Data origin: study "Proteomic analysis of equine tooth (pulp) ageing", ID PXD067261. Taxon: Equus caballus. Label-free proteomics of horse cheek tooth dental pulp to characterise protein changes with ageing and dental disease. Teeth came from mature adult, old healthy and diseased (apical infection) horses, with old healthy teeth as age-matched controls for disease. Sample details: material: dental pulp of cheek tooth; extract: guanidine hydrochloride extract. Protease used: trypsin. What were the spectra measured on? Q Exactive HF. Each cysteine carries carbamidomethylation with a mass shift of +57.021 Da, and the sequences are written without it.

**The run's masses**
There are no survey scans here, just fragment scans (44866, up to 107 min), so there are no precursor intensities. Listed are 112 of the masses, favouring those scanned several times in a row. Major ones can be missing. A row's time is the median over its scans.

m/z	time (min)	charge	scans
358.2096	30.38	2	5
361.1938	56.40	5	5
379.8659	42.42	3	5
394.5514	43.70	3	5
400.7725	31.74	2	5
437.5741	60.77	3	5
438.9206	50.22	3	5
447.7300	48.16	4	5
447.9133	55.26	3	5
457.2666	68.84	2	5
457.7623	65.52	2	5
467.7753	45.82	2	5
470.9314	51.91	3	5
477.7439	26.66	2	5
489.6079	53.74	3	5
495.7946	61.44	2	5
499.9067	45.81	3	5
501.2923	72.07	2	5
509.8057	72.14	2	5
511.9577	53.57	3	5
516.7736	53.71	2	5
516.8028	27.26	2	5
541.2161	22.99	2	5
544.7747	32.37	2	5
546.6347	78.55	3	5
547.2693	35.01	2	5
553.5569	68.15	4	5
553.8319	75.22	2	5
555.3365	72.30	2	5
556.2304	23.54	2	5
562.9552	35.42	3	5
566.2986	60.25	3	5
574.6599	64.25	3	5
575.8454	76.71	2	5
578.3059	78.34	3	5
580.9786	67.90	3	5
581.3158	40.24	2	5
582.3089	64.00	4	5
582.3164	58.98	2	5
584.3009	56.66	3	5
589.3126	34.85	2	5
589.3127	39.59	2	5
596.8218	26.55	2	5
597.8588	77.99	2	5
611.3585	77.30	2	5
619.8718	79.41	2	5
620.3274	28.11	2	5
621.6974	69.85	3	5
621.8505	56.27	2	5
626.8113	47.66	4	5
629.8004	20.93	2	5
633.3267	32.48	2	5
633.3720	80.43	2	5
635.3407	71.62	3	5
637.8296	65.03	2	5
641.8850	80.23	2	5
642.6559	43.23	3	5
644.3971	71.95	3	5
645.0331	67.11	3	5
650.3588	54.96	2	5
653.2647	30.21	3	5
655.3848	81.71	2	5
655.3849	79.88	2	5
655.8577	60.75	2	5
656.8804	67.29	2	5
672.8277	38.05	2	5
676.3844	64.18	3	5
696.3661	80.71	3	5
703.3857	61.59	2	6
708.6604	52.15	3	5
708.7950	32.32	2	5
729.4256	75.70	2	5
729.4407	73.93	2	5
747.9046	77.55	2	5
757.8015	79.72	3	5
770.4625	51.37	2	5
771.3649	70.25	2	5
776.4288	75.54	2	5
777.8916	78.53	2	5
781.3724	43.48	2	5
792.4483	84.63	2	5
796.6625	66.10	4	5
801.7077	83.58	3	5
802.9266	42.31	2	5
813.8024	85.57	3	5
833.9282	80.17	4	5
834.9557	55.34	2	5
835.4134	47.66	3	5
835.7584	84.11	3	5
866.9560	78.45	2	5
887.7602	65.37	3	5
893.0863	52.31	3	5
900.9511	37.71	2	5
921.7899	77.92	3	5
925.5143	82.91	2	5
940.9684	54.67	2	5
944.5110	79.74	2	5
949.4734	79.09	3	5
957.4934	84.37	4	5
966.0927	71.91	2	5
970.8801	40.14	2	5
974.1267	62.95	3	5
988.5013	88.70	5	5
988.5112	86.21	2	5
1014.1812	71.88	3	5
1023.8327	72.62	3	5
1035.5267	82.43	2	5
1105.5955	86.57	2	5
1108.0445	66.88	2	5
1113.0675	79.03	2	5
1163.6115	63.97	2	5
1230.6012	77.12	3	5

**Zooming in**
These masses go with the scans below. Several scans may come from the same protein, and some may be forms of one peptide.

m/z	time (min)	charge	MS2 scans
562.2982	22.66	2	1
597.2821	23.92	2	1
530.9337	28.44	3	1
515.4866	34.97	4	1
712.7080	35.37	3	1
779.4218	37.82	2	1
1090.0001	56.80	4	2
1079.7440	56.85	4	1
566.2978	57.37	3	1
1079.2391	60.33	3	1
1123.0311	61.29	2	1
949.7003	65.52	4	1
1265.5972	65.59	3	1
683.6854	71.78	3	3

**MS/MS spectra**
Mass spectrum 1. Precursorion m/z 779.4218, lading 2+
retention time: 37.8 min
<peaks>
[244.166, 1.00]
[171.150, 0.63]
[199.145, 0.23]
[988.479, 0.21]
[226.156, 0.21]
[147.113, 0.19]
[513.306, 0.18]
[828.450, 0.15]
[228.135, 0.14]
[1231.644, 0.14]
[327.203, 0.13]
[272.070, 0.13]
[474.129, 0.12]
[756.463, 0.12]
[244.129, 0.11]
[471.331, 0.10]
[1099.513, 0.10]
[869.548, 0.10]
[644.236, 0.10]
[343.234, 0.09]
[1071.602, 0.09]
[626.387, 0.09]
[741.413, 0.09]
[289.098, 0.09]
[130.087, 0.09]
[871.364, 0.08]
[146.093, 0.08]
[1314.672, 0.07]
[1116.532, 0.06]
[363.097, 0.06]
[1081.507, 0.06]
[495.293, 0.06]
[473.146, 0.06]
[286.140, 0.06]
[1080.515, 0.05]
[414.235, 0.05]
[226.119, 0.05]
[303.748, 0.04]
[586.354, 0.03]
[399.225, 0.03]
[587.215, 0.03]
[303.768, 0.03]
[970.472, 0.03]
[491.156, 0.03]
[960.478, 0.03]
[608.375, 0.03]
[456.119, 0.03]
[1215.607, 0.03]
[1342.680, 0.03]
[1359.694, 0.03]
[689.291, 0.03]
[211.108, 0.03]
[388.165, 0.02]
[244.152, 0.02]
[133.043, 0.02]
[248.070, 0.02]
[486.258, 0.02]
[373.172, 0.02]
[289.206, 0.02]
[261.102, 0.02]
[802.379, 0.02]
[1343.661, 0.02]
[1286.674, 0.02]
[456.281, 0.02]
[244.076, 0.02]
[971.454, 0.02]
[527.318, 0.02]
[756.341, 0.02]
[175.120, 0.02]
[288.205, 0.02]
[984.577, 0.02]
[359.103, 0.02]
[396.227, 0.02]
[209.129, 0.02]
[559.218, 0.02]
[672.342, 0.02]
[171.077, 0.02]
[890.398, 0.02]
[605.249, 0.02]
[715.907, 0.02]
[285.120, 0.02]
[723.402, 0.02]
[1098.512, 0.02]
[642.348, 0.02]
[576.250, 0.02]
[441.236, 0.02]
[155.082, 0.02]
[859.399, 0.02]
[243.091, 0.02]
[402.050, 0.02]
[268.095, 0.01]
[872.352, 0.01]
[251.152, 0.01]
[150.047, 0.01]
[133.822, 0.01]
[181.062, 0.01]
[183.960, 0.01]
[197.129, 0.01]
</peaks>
Fragment assignments:
147.113	y(1) +K
244.166	y(2) +P
343.234	y(3) +V
471.331	y(4) +K
586.354	y(5) +D
756.463	y(7) +GL
869.548	y(8) +L
984.577	y(9) +D
1071.602	y(10) +S
1231.644	y(11) +C
1359.694	y(12) +Q
199.145	b(2) +VV
327.203	b(3) +Q
689.291	b(6) +CSD
802.379	b(7) +L
859.399	b(8) +G
1215.607	b(11) +LDK
1314.672	b(12) +V
130.087	y(1)-NH3
226.156	y(2)-H2O
1342.680	y(12)-NH3
171.150	a(2)
1286.674	a(12)
197.129	int VP
228.135	int VQ
244.129	int DK
248.070	int CS
261.102	int QC-CO
286.140	int DLG
289.098	int QC
363.097	int CSD
373.172	int SDLG
388.165	int VQC
399.225	int DLGL
414.235	int GLDK
456.281	int LDKV
491.156	int QCSD
133.043	immonium C(cam)
Candidate: VVQCSDLGLDKVPK [99%]
From: Decorin (DCN, O46542)

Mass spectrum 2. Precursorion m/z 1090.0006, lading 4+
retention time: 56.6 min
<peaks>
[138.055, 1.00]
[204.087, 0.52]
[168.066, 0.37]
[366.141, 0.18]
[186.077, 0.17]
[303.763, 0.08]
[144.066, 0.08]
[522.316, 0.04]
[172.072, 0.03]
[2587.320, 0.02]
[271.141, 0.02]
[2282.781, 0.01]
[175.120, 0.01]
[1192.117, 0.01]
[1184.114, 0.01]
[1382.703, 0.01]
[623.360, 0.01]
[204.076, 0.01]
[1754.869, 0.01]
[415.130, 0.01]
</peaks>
Fragment assignments: -
Candidate: no reliable match

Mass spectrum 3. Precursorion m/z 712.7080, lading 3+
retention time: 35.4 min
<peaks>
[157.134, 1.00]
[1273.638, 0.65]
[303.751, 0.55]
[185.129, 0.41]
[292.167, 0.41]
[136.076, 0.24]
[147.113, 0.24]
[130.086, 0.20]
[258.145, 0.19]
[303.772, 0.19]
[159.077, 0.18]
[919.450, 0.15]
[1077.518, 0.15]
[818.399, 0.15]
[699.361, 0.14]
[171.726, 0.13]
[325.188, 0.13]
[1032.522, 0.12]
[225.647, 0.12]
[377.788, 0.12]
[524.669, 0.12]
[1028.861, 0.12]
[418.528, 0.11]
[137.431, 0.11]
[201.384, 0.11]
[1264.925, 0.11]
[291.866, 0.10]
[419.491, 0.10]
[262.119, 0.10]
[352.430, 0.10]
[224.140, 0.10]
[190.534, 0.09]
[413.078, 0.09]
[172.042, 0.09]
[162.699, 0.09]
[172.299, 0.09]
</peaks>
Fragment assignments:
147.113	y(1) +K
818.399	y(7)
919.450	y(8) +T
1077.518	y(10) +SA
1273.638	y(12) +PV
185.129	b(2) +AL
130.086	y(1)-NH3
325.188	b(4)-H2O
157.134	a(2)
159.077	int TG
258.145	int TGV
292.167	int YK
136.076	immonium Y
Candidate: ALTGVEYKPVSATGVEDRDK at M+1 [90%]
From: Bifunctional glutamate/proline--tRNA ligase (EPRS1, A0A3Q2LSB2)

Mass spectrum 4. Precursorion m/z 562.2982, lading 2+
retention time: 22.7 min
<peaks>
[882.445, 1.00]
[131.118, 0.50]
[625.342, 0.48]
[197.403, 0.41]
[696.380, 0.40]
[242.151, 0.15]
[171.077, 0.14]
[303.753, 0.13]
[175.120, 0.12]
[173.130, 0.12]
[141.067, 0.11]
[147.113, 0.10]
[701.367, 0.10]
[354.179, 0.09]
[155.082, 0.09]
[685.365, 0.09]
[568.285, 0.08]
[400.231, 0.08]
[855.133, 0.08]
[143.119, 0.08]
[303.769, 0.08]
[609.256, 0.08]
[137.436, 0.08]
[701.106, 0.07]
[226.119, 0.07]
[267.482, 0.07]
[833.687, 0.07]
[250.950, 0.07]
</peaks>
Fragment assignments:
175.120	y(1) +R
400.231	y(4) +GAP
625.342	y(6) +PQ
696.380	y(7) +A
882.445	y(9) +GE
242.151	b(2) +LQ
226.119	int PQ
354.179	int APQG
Candidate: LQGEAPQGAPR [99%]
From: PH domain-containing protein (LOC111771128, A0A3Q2L326)

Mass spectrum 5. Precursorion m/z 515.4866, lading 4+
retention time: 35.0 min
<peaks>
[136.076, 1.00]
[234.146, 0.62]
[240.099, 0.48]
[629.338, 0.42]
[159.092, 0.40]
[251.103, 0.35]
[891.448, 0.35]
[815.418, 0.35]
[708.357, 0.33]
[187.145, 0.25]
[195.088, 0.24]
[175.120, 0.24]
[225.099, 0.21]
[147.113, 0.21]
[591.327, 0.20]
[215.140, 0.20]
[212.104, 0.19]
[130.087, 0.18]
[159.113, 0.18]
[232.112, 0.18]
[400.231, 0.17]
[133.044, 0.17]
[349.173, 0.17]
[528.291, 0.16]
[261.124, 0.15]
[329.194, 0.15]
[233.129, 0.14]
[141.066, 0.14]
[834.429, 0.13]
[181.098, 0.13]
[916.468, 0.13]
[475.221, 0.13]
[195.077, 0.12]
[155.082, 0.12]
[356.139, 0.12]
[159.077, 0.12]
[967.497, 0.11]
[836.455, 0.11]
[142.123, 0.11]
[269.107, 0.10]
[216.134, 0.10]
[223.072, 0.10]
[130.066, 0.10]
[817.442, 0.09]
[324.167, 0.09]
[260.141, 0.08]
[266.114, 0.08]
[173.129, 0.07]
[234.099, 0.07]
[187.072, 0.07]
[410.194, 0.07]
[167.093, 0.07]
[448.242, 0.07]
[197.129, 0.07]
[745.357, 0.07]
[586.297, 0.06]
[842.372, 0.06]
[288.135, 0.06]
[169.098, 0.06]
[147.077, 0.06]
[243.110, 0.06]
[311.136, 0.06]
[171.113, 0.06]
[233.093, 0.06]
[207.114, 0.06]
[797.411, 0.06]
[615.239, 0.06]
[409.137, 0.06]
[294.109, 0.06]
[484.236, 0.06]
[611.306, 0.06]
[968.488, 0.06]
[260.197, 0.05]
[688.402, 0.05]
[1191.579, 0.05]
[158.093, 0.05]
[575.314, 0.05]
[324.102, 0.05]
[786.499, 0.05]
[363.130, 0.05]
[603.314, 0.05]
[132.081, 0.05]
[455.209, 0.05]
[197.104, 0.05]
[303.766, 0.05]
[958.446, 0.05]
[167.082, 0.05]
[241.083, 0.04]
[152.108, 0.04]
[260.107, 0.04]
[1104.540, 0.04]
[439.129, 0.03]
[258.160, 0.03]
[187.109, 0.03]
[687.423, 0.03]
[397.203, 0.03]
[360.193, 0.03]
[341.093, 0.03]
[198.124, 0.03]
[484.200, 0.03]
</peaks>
Fragment assignments:
147.113	y(1) +K
234.146	y(2) +S
349.173	y(3) +D
448.242	y(4) +V
611.306	y(5) +Y
708.357	y(6) +P
836.455	y(7) +K
967.497	y(8) +M
1191.579	y(10) +SH
484.236	y(12)+++ +CV
130.087	y(1)-NH3
216.134	y(2)-H2O
240.099	b(2)-H2O
241.083	b(2)-NH3
311.136	b(3)-H2O
324.167	int VSH
356.139	int SHM
360.193	int PYV
397.203	int HMK
439.129	int DYC
455.209	int VSHM
475.221	int PYVD
484.200	int CVSH
133.044	immonium C(cam)
136.076	immonium Y
Candidate: EQADYCVSHMKPYVDSK at M+2 [99%]
From: Spectrin alpha chain, non-erythrocytic 1 (SPTAN1, F6UPM7)

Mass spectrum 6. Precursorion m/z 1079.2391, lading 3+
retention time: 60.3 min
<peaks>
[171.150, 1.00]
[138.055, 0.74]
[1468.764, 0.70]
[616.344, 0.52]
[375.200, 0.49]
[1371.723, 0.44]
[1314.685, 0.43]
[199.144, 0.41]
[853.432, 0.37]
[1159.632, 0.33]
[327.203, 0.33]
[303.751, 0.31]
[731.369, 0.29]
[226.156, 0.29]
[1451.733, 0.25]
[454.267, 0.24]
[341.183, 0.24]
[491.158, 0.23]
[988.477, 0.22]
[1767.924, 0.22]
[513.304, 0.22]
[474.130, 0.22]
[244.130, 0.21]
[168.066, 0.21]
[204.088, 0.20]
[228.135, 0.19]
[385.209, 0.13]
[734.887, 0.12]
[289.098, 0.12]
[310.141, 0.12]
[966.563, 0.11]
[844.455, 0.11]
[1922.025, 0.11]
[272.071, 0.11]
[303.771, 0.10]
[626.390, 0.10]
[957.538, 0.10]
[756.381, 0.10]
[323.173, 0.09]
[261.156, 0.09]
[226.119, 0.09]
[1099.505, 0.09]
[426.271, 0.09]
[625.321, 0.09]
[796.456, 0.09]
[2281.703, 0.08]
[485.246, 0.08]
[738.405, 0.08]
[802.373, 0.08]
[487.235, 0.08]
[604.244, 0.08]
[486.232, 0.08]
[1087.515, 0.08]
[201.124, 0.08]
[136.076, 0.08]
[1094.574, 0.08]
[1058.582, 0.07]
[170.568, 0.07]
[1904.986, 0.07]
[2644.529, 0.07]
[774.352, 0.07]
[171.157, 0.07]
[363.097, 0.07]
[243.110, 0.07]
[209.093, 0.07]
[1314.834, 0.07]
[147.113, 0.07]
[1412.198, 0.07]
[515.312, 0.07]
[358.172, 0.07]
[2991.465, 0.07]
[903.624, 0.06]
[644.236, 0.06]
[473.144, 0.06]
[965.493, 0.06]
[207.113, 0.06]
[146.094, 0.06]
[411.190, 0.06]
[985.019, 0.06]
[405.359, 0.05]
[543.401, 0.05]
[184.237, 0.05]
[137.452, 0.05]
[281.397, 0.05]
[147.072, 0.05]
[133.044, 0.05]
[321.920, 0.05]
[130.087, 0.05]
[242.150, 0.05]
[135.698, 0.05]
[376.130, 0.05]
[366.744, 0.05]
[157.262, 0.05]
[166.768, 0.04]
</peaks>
Relative to scan 1, the neutral mass is about 1677.87 Da heavier. Shared peaks include that scan's b(2), b(3), b(7), b(12) and y(1). Shifted by that mass: that scan's y(2) to 1922.025 (y(17) here).
Fragment assignments:
147.113	y(1) +K
261.156	y(2) +N
375.200	y(3) +N
616.344	y(5) +LQ
731.369	y(6) +D
844.455	y(7) +L
957.538	y(8) +L
1058.582	y(9) +T
1159.632	y(10) +T
1371.723	y(12) +PD
1468.764	y(13) +P
734.887	y(13)++
1922.025	y(17)
199.144	b(2) +VV
327.203	b(3) +Q
487.235	b(4) +C
802.373	b(7) +SDL
1087.515	b(10) +GLD
1314.685	b(12) +KV
1767.924	b(16)
130.087	y(1)-NH3
244.130	y(2)-NH3
358.172	y(3)-NH3
485.246	y(4)-H2O
486.232	y(4)-NH3
1451.733	y(13)-NH3
1904.986	y(17)-NH3
171.150	a(2)
226.156	int PK
228.135	int VQ
242.150	int LQ
243.110	int QN
289.098	int QC
310.141	int PPD
341.183	int PKD
363.097	int CSD
376.130	int QCS
411.190	int PPDT
454.267	int PKDL
491.158	int QCSD
625.321	int PPDTTL
133.044	immonium C(cam)
Candidate: VVQCSDLGLDKVPKDLPPDTTLLDLQNNK [99%]
From: Decorin (DCN, O46542)

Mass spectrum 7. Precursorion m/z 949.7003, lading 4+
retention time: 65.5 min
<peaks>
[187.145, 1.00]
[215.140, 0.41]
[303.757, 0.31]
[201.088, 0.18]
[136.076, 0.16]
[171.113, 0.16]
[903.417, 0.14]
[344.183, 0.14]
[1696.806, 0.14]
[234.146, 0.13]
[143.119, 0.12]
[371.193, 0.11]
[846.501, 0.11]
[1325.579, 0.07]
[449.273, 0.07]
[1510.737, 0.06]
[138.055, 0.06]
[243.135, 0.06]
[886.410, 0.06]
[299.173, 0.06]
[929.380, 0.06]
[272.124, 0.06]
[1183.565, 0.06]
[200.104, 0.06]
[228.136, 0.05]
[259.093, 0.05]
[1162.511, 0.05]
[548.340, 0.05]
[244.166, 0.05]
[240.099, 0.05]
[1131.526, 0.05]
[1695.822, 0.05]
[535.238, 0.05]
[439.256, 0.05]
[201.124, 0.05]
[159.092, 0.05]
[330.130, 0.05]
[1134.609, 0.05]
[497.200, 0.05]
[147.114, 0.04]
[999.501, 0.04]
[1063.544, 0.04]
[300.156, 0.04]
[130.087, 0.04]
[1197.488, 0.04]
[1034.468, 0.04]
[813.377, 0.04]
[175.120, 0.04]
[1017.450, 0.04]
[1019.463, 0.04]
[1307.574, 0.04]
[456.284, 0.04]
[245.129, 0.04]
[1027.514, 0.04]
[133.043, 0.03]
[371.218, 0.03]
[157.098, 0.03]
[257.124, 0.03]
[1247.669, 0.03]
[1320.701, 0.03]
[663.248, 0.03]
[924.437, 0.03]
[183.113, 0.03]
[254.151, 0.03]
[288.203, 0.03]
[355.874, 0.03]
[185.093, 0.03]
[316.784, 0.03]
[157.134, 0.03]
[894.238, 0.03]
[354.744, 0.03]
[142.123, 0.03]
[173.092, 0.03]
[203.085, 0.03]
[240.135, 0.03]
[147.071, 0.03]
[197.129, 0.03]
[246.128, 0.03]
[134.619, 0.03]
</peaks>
Fragment assignments:
147.114	y(1) +K
234.146	y(2) +S
535.238	y(5) +EGD
903.417	y(8) +PRD
1034.468	y(9) +M
1162.511	y(11) +GA
1325.579	y(12) +Y
171.113	b(2) +VA
300.156	b(3) +E
371.193	b(4) +A
886.410	b(9)
999.501	b(10) +L
130.087	y(1)-NH3
1307.574	y(12)-H2O
1183.565	b(12)-H2O
143.119	a(2)
272.124	int AEA
299.173	int VQA
330.130	int AEE
136.076	immonium Y
Candidate: VAEALESEGLMAEEVQAVQQQEVYGAMPRDEGDSK at M+2 [75%] / VAEALESEGLMAEEVQAVQQQ[+0.9840]EVYGAMPRDEGDSK at M+1 [5%] / VAEALESEGLMAEEVQAVQQ[+0.9840]QEVYGAMPRDEGDSK at M+1 [5%] / VAEALESEGLMAEEVQAVQ[+0.9840]QQEVYGAMPRDEGDSK at M+1 [5%]
From: Spectrin alpha chain, non-erythrocytic 1 (SPTAN1, F6UPM7)

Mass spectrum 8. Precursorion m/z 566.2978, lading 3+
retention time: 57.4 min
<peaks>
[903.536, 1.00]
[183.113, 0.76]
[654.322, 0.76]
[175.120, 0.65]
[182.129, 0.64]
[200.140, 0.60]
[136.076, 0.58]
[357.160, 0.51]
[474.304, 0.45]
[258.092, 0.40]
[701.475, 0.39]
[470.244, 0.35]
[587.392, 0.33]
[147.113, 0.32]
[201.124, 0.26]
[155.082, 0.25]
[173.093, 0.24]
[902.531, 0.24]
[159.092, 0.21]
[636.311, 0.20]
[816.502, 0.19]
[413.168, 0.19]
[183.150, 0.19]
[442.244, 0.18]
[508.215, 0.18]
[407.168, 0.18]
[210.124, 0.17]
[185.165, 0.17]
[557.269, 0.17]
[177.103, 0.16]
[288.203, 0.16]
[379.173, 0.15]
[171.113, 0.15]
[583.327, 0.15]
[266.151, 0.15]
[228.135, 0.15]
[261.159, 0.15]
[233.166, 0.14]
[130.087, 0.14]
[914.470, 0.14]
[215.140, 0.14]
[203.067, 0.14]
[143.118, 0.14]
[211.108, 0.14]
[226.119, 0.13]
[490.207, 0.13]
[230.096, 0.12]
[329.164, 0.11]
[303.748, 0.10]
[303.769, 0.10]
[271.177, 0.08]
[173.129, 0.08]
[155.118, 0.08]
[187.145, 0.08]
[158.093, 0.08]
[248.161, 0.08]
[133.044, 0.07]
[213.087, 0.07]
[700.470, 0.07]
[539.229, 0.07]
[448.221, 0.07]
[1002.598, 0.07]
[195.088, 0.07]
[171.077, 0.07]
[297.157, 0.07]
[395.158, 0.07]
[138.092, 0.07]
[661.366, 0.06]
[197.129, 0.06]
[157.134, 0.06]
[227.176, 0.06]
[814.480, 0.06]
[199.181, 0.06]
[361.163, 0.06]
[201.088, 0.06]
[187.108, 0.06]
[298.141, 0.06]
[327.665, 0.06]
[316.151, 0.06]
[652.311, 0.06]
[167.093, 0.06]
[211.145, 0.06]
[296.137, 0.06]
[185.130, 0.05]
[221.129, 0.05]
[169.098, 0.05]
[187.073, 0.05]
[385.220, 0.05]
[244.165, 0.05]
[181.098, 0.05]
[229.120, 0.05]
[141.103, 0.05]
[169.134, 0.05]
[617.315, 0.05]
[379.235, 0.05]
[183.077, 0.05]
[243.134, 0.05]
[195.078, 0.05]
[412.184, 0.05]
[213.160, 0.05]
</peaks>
Fragment assignments:
147.113	y(1) +K
248.161	y(2) +T
385.220	y(3) +H
442.244	y(4) +G
557.269	y(5) +D
654.322	y(6) +P
327.665	y(6)++
914.470	y(8) +FI
201.088	b(2) +EA
298.141	b(3) +P
130.087	y(1)-NH3
636.311	y(6)-H2O
183.077	b(2)-H2O
539.229	b(5)-H2O
652.311	b(6)-H2O
173.093	a(2)
133.044	immonium C(cam)
Candidate: EAPCVLIFIPDGHTK [99%]
From: Bifunctional glutamate/proline--tRNA ligase (EPRS1, A0A3Q2LSB2)

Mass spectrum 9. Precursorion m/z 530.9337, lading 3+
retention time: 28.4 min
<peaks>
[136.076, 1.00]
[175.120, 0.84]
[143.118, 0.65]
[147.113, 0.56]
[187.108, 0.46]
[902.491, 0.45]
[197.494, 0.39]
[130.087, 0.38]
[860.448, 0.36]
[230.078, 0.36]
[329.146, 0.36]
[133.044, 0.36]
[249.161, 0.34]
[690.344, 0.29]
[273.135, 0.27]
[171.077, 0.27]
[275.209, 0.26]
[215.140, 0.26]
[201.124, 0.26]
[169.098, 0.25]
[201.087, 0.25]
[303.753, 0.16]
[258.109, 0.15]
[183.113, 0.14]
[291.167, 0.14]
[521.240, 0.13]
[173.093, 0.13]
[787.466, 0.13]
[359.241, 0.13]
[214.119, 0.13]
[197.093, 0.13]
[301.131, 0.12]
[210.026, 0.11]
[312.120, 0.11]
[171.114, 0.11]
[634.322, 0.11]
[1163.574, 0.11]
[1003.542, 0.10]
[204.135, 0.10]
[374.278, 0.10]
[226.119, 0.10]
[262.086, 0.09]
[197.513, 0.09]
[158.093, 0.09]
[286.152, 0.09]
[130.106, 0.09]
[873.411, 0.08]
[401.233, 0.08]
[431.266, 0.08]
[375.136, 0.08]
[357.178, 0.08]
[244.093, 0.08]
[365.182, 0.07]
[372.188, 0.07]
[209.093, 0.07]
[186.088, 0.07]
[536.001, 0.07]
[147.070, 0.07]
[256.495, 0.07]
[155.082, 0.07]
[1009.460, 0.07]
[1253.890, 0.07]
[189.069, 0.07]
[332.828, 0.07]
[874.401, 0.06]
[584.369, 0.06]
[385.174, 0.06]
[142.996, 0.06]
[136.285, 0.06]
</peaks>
Fragment assignments:
147.113	y(1) +K
275.209	y(2) +K
374.278	y(3) +V
787.466	y(7)
902.491	y(8) +N[+0.9840]
1003.542	y(9) +T
1163.574	y(10) +C
214.119	b(2) +VN
329.146	b(3) +D
130.087	y(1)-NH3
584.369	y(5)-H2O
197.093	b(2)-NH3
312.120	b(3)-NH3
357.178	int QDL
375.136	int DVC
133.044	immonium C(cam)
Candidate: VNDVCTN[+0.9840]GQDLVKK [99%]
From: Spectrin alpha chain, non-erythrocytic 1 (SPTAN1, F6UPM7)

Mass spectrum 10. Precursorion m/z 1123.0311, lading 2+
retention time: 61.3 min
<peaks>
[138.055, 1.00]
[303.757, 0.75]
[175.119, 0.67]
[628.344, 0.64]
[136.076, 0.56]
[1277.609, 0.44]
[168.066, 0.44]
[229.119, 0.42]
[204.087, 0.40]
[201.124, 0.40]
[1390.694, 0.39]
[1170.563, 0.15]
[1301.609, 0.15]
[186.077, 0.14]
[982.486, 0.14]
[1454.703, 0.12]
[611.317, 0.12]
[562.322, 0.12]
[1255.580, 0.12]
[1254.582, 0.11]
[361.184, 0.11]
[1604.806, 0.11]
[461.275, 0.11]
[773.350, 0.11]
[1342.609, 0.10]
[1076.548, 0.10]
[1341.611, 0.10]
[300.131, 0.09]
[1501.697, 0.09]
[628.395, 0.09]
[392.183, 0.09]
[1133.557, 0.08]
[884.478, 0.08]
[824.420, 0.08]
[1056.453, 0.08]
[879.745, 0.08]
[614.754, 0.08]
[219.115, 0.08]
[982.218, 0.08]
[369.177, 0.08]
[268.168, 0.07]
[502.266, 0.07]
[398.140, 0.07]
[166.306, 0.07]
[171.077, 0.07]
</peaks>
Fragment assignments:
461.275	y(4)
562.322	y(5) +T
824.420	y(7) +FD
982.486	y(9) +SA
1170.563	y(11) +TS
1301.609	y(12) +M
229.119	b(2) +DL
201.124	a(2)
Candidate: DLNSQADSLMTSSAFDTSQVK [90%]
From: Spectrin alpha chain, non-erythrocytic 1 (SPTAN1, F6UPM7)

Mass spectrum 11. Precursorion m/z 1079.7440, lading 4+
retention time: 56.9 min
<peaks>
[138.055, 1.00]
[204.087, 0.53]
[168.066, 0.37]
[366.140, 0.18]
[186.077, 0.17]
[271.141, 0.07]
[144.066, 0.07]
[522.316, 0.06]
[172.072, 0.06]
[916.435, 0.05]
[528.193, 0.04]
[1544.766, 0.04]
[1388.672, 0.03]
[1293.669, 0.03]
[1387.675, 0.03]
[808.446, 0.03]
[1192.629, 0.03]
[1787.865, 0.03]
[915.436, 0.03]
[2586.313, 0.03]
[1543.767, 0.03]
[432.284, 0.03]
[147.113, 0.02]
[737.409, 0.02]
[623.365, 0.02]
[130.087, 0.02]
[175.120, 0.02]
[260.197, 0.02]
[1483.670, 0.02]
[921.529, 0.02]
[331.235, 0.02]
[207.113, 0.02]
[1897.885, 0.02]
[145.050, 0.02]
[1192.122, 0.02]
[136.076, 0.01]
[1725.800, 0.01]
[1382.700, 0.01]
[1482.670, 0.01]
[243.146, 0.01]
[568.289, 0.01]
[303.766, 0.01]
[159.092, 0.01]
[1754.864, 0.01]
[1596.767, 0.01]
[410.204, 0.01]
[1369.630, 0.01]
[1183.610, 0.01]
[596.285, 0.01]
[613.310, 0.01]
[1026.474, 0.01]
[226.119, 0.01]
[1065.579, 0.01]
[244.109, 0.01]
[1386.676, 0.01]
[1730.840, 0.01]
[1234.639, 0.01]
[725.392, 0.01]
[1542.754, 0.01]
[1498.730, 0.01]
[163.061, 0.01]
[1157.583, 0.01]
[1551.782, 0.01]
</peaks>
Fragment assignments:
175.120	y(1) +R
522.316	y(4) +PHL
623.365	y(5) +T
737.409	y(6) +N
808.446	y(7) +A
921.529	y(8) +L
1065.579	y(10) +GS
1551.782	y(15)
138.055	HexNAc fragment oxonium
144.066	HexNAc fragment oxonium
168.066	HexNAc-2H2O oxonium
186.077	HexNAc-H2O oxonium
204.087	HexNAc oxonium
366.140	HexHexNAc oxonium
528.193	Hex2HexNAc oxonium
1192.122	Y0++
1293.669	Y1++
2586.313	Y1
172.072	int NG
1192.629	Y0++ iso1
Candidate: LGLSFNSISAVDNGSLANTPHLR, glycosylated (about 1931 Da of glycan, composition uncertain), taking the precursor as the M+2 isotope peak [90%]
From: Decorin (DCN, O46542)

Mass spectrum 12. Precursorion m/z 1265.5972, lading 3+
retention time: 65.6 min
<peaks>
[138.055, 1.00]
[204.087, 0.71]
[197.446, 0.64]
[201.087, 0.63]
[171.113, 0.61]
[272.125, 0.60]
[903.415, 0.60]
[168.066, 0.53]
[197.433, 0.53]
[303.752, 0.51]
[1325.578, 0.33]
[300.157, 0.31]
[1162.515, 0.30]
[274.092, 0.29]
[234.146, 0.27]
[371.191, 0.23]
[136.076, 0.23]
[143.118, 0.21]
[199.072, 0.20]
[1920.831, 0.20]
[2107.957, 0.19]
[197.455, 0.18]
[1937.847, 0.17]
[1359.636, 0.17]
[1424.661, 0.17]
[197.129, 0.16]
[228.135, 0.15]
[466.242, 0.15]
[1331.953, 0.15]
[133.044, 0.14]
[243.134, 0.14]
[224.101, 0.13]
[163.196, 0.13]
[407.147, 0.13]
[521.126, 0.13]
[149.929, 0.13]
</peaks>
Fragment assignments:
234.146	y(2) +SK
903.415	y(8)
1162.515	y(11) +GAM
1325.578	y(12) +Y
1424.661	y(13) +V
1937.847	y(17)
2107.957	y(19) +AV
171.113	b(2) +VA
300.157	b(3) +E
371.191	b(4) +A
1920.831	y(17)-NH3
143.118	a(2)
272.125	int AEA
136.076	immonium Y
Candidate: VAEALESEGLMAEEVQAVQQQEVYGAMPRDEGDSK at M+1 [90%]
From: Spectrin alpha chain, non-erythrocytic 1 (SPTAN1, F6UPM7)

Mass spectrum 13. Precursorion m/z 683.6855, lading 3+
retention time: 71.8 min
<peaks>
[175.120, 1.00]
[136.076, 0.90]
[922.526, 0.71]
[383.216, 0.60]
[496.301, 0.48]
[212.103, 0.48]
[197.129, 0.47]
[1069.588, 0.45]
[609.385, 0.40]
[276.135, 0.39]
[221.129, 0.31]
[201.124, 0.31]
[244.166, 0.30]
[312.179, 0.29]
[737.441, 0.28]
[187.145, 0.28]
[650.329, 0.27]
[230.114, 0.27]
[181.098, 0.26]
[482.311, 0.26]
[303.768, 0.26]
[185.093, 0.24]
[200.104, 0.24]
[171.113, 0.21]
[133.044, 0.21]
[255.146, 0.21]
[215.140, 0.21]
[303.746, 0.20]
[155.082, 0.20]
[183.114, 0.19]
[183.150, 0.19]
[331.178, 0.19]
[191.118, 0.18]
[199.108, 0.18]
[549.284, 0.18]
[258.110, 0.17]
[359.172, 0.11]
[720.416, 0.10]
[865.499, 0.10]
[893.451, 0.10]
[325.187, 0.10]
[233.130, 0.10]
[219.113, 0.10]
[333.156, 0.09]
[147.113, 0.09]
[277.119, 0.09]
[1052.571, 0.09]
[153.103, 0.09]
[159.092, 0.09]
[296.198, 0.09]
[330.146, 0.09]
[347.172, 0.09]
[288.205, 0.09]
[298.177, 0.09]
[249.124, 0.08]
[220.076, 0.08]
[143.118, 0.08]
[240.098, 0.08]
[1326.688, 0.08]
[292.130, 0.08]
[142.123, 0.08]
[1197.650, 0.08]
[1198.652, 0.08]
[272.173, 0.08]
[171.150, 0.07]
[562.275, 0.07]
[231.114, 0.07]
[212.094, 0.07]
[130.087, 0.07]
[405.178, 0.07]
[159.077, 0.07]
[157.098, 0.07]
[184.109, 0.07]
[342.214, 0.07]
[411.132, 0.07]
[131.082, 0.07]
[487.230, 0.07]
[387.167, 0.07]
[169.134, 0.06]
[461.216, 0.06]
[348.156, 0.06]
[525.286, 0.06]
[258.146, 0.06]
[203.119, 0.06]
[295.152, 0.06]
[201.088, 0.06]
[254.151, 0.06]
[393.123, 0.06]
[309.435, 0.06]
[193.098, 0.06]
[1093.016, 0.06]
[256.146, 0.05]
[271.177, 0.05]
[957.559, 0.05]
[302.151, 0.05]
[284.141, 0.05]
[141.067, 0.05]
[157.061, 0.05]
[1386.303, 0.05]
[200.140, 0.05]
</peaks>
Fragment assignments:
175.120	y(1) +R
312.179	y(2) +H
383.216	y(3) +A
496.301	y(4) +L
609.385	y(5) +L
737.441	y(6) +Q
865.499	y(7) +Q
922.526	y(8) +G
1069.588	y(9) +F
1197.650	y(10) +Q
1326.688	y(11) +E
230.114	b(3) +AGT
295.152	y(2)-NH3
720.416	y(6)-NH3
1052.571	y(9)-NH3
212.103	b(3)-H2O
359.172	b(4)-H2O
487.230	b(5)-H2O
330.146	int AFE-H2O
333.156	int QFG
347.172	int FQA
348.156	int AFE
387.167	int FEQ-H2O
405.178	int FEQ
461.216	int QFGQ
1198.652	y(10) iso1
Candidate: AGTFQAFEQFGQQLLAHR [99%]
From: Spectrin alpha chain, non-erythrocytic 1 (SPTAN1, F6UPM7)

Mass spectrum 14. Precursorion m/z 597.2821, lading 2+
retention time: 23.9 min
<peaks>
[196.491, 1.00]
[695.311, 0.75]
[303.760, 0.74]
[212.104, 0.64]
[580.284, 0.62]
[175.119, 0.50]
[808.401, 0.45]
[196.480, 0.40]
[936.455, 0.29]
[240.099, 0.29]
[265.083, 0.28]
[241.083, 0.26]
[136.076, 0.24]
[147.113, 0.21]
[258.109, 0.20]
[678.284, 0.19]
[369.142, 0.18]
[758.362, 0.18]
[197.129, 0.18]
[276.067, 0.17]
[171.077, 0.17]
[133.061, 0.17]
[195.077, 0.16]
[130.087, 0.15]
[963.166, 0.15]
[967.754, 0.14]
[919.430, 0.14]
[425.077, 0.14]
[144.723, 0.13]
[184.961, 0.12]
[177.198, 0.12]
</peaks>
Fragment assignments:
175.119	y(1) +R
580.284	y(4) +NQY
695.311	y(5) +D
808.401	y(6) +I
936.455	y(7) +Q
258.109	b(2) +QE
678.284	y(5)-NH3
919.430	y(7)-NH3
240.099	b(2)-H2O
241.083	b(2)-NH3
369.142	b(3)-NH3
136.076	immonium Y
Candidate: QEQIDNQYR [99%]
From: Spectrin alpha chain, non-erythrocytic 1 (SPTAN1, F6UPM7)

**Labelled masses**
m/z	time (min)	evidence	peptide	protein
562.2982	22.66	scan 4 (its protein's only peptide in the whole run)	LQGEAPQGAPR	PH domain-containing protein (A0A3Q2L326) (rests on one peptide)
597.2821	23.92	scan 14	QEQIDNQYR	SPTAN1
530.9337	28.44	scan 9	VNDVCTN[+0.9840]GQDLVKK	SPTAN1
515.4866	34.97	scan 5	EQADYCVSHMKPYVDSK at M+2	SPTAN1
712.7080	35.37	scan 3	ALTGVEYKPVSATGVEDRDK at M+1	EPRS1
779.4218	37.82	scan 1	VVQCSDLGLDKVPK	DCN
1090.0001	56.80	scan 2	unknown	-
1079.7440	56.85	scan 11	LGLSFNSISAVDNGSLANTPHLR with an N-glycan of about 1931 Da, composition not settled, taking the precursor as the M+2 isotope peak	DCN
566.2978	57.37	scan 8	EAPCVLIFIPDGHTK	EPRS1
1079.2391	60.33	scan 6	VVQCSDLGLDKVPKDLPPDTTLLDLQNNK	DCN
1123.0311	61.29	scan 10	DLNSQADSLMTSSAFDTSQVK	SPTAN1
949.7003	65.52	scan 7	VAEALESEGLMAEEVQAVQQQEVYGAMPRDEGDSK at M+2 (uncertain)	SPTAN1
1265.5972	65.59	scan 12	VAEALESEGLMAEEVQAVQQQEVYGAMPRDEGDSK at M+1	SPTAN1
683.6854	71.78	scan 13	AGTFQAFEQFGQQLLAHR	SPTAN1

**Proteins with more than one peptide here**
- Scans 1, 6 and 11: 3 peptides of Decorin (DCN, O46542). These scans cover residues 65-93 and 251-273 of its 360 residues.
- Scans 3 and 8: 2 peptides of Bifunctional glutamate/proline--tRNA ligase (EPRS1, A0A3Q2LSB2). These scans cover residues 701-715 and 951-970 of its 1519 residues.
- Scans 5, 7, 9, 10, 12, 13 and 14: 6 peptides of Spectrin alpha chain, non-erythrocytic 1 (SPTAN1, F6UPM7). These scans cover residues 1058-1066, 1145-1179, 1384-1401, 1713-1733, 1923-1936 and 2427-2443 of its 2463 residues.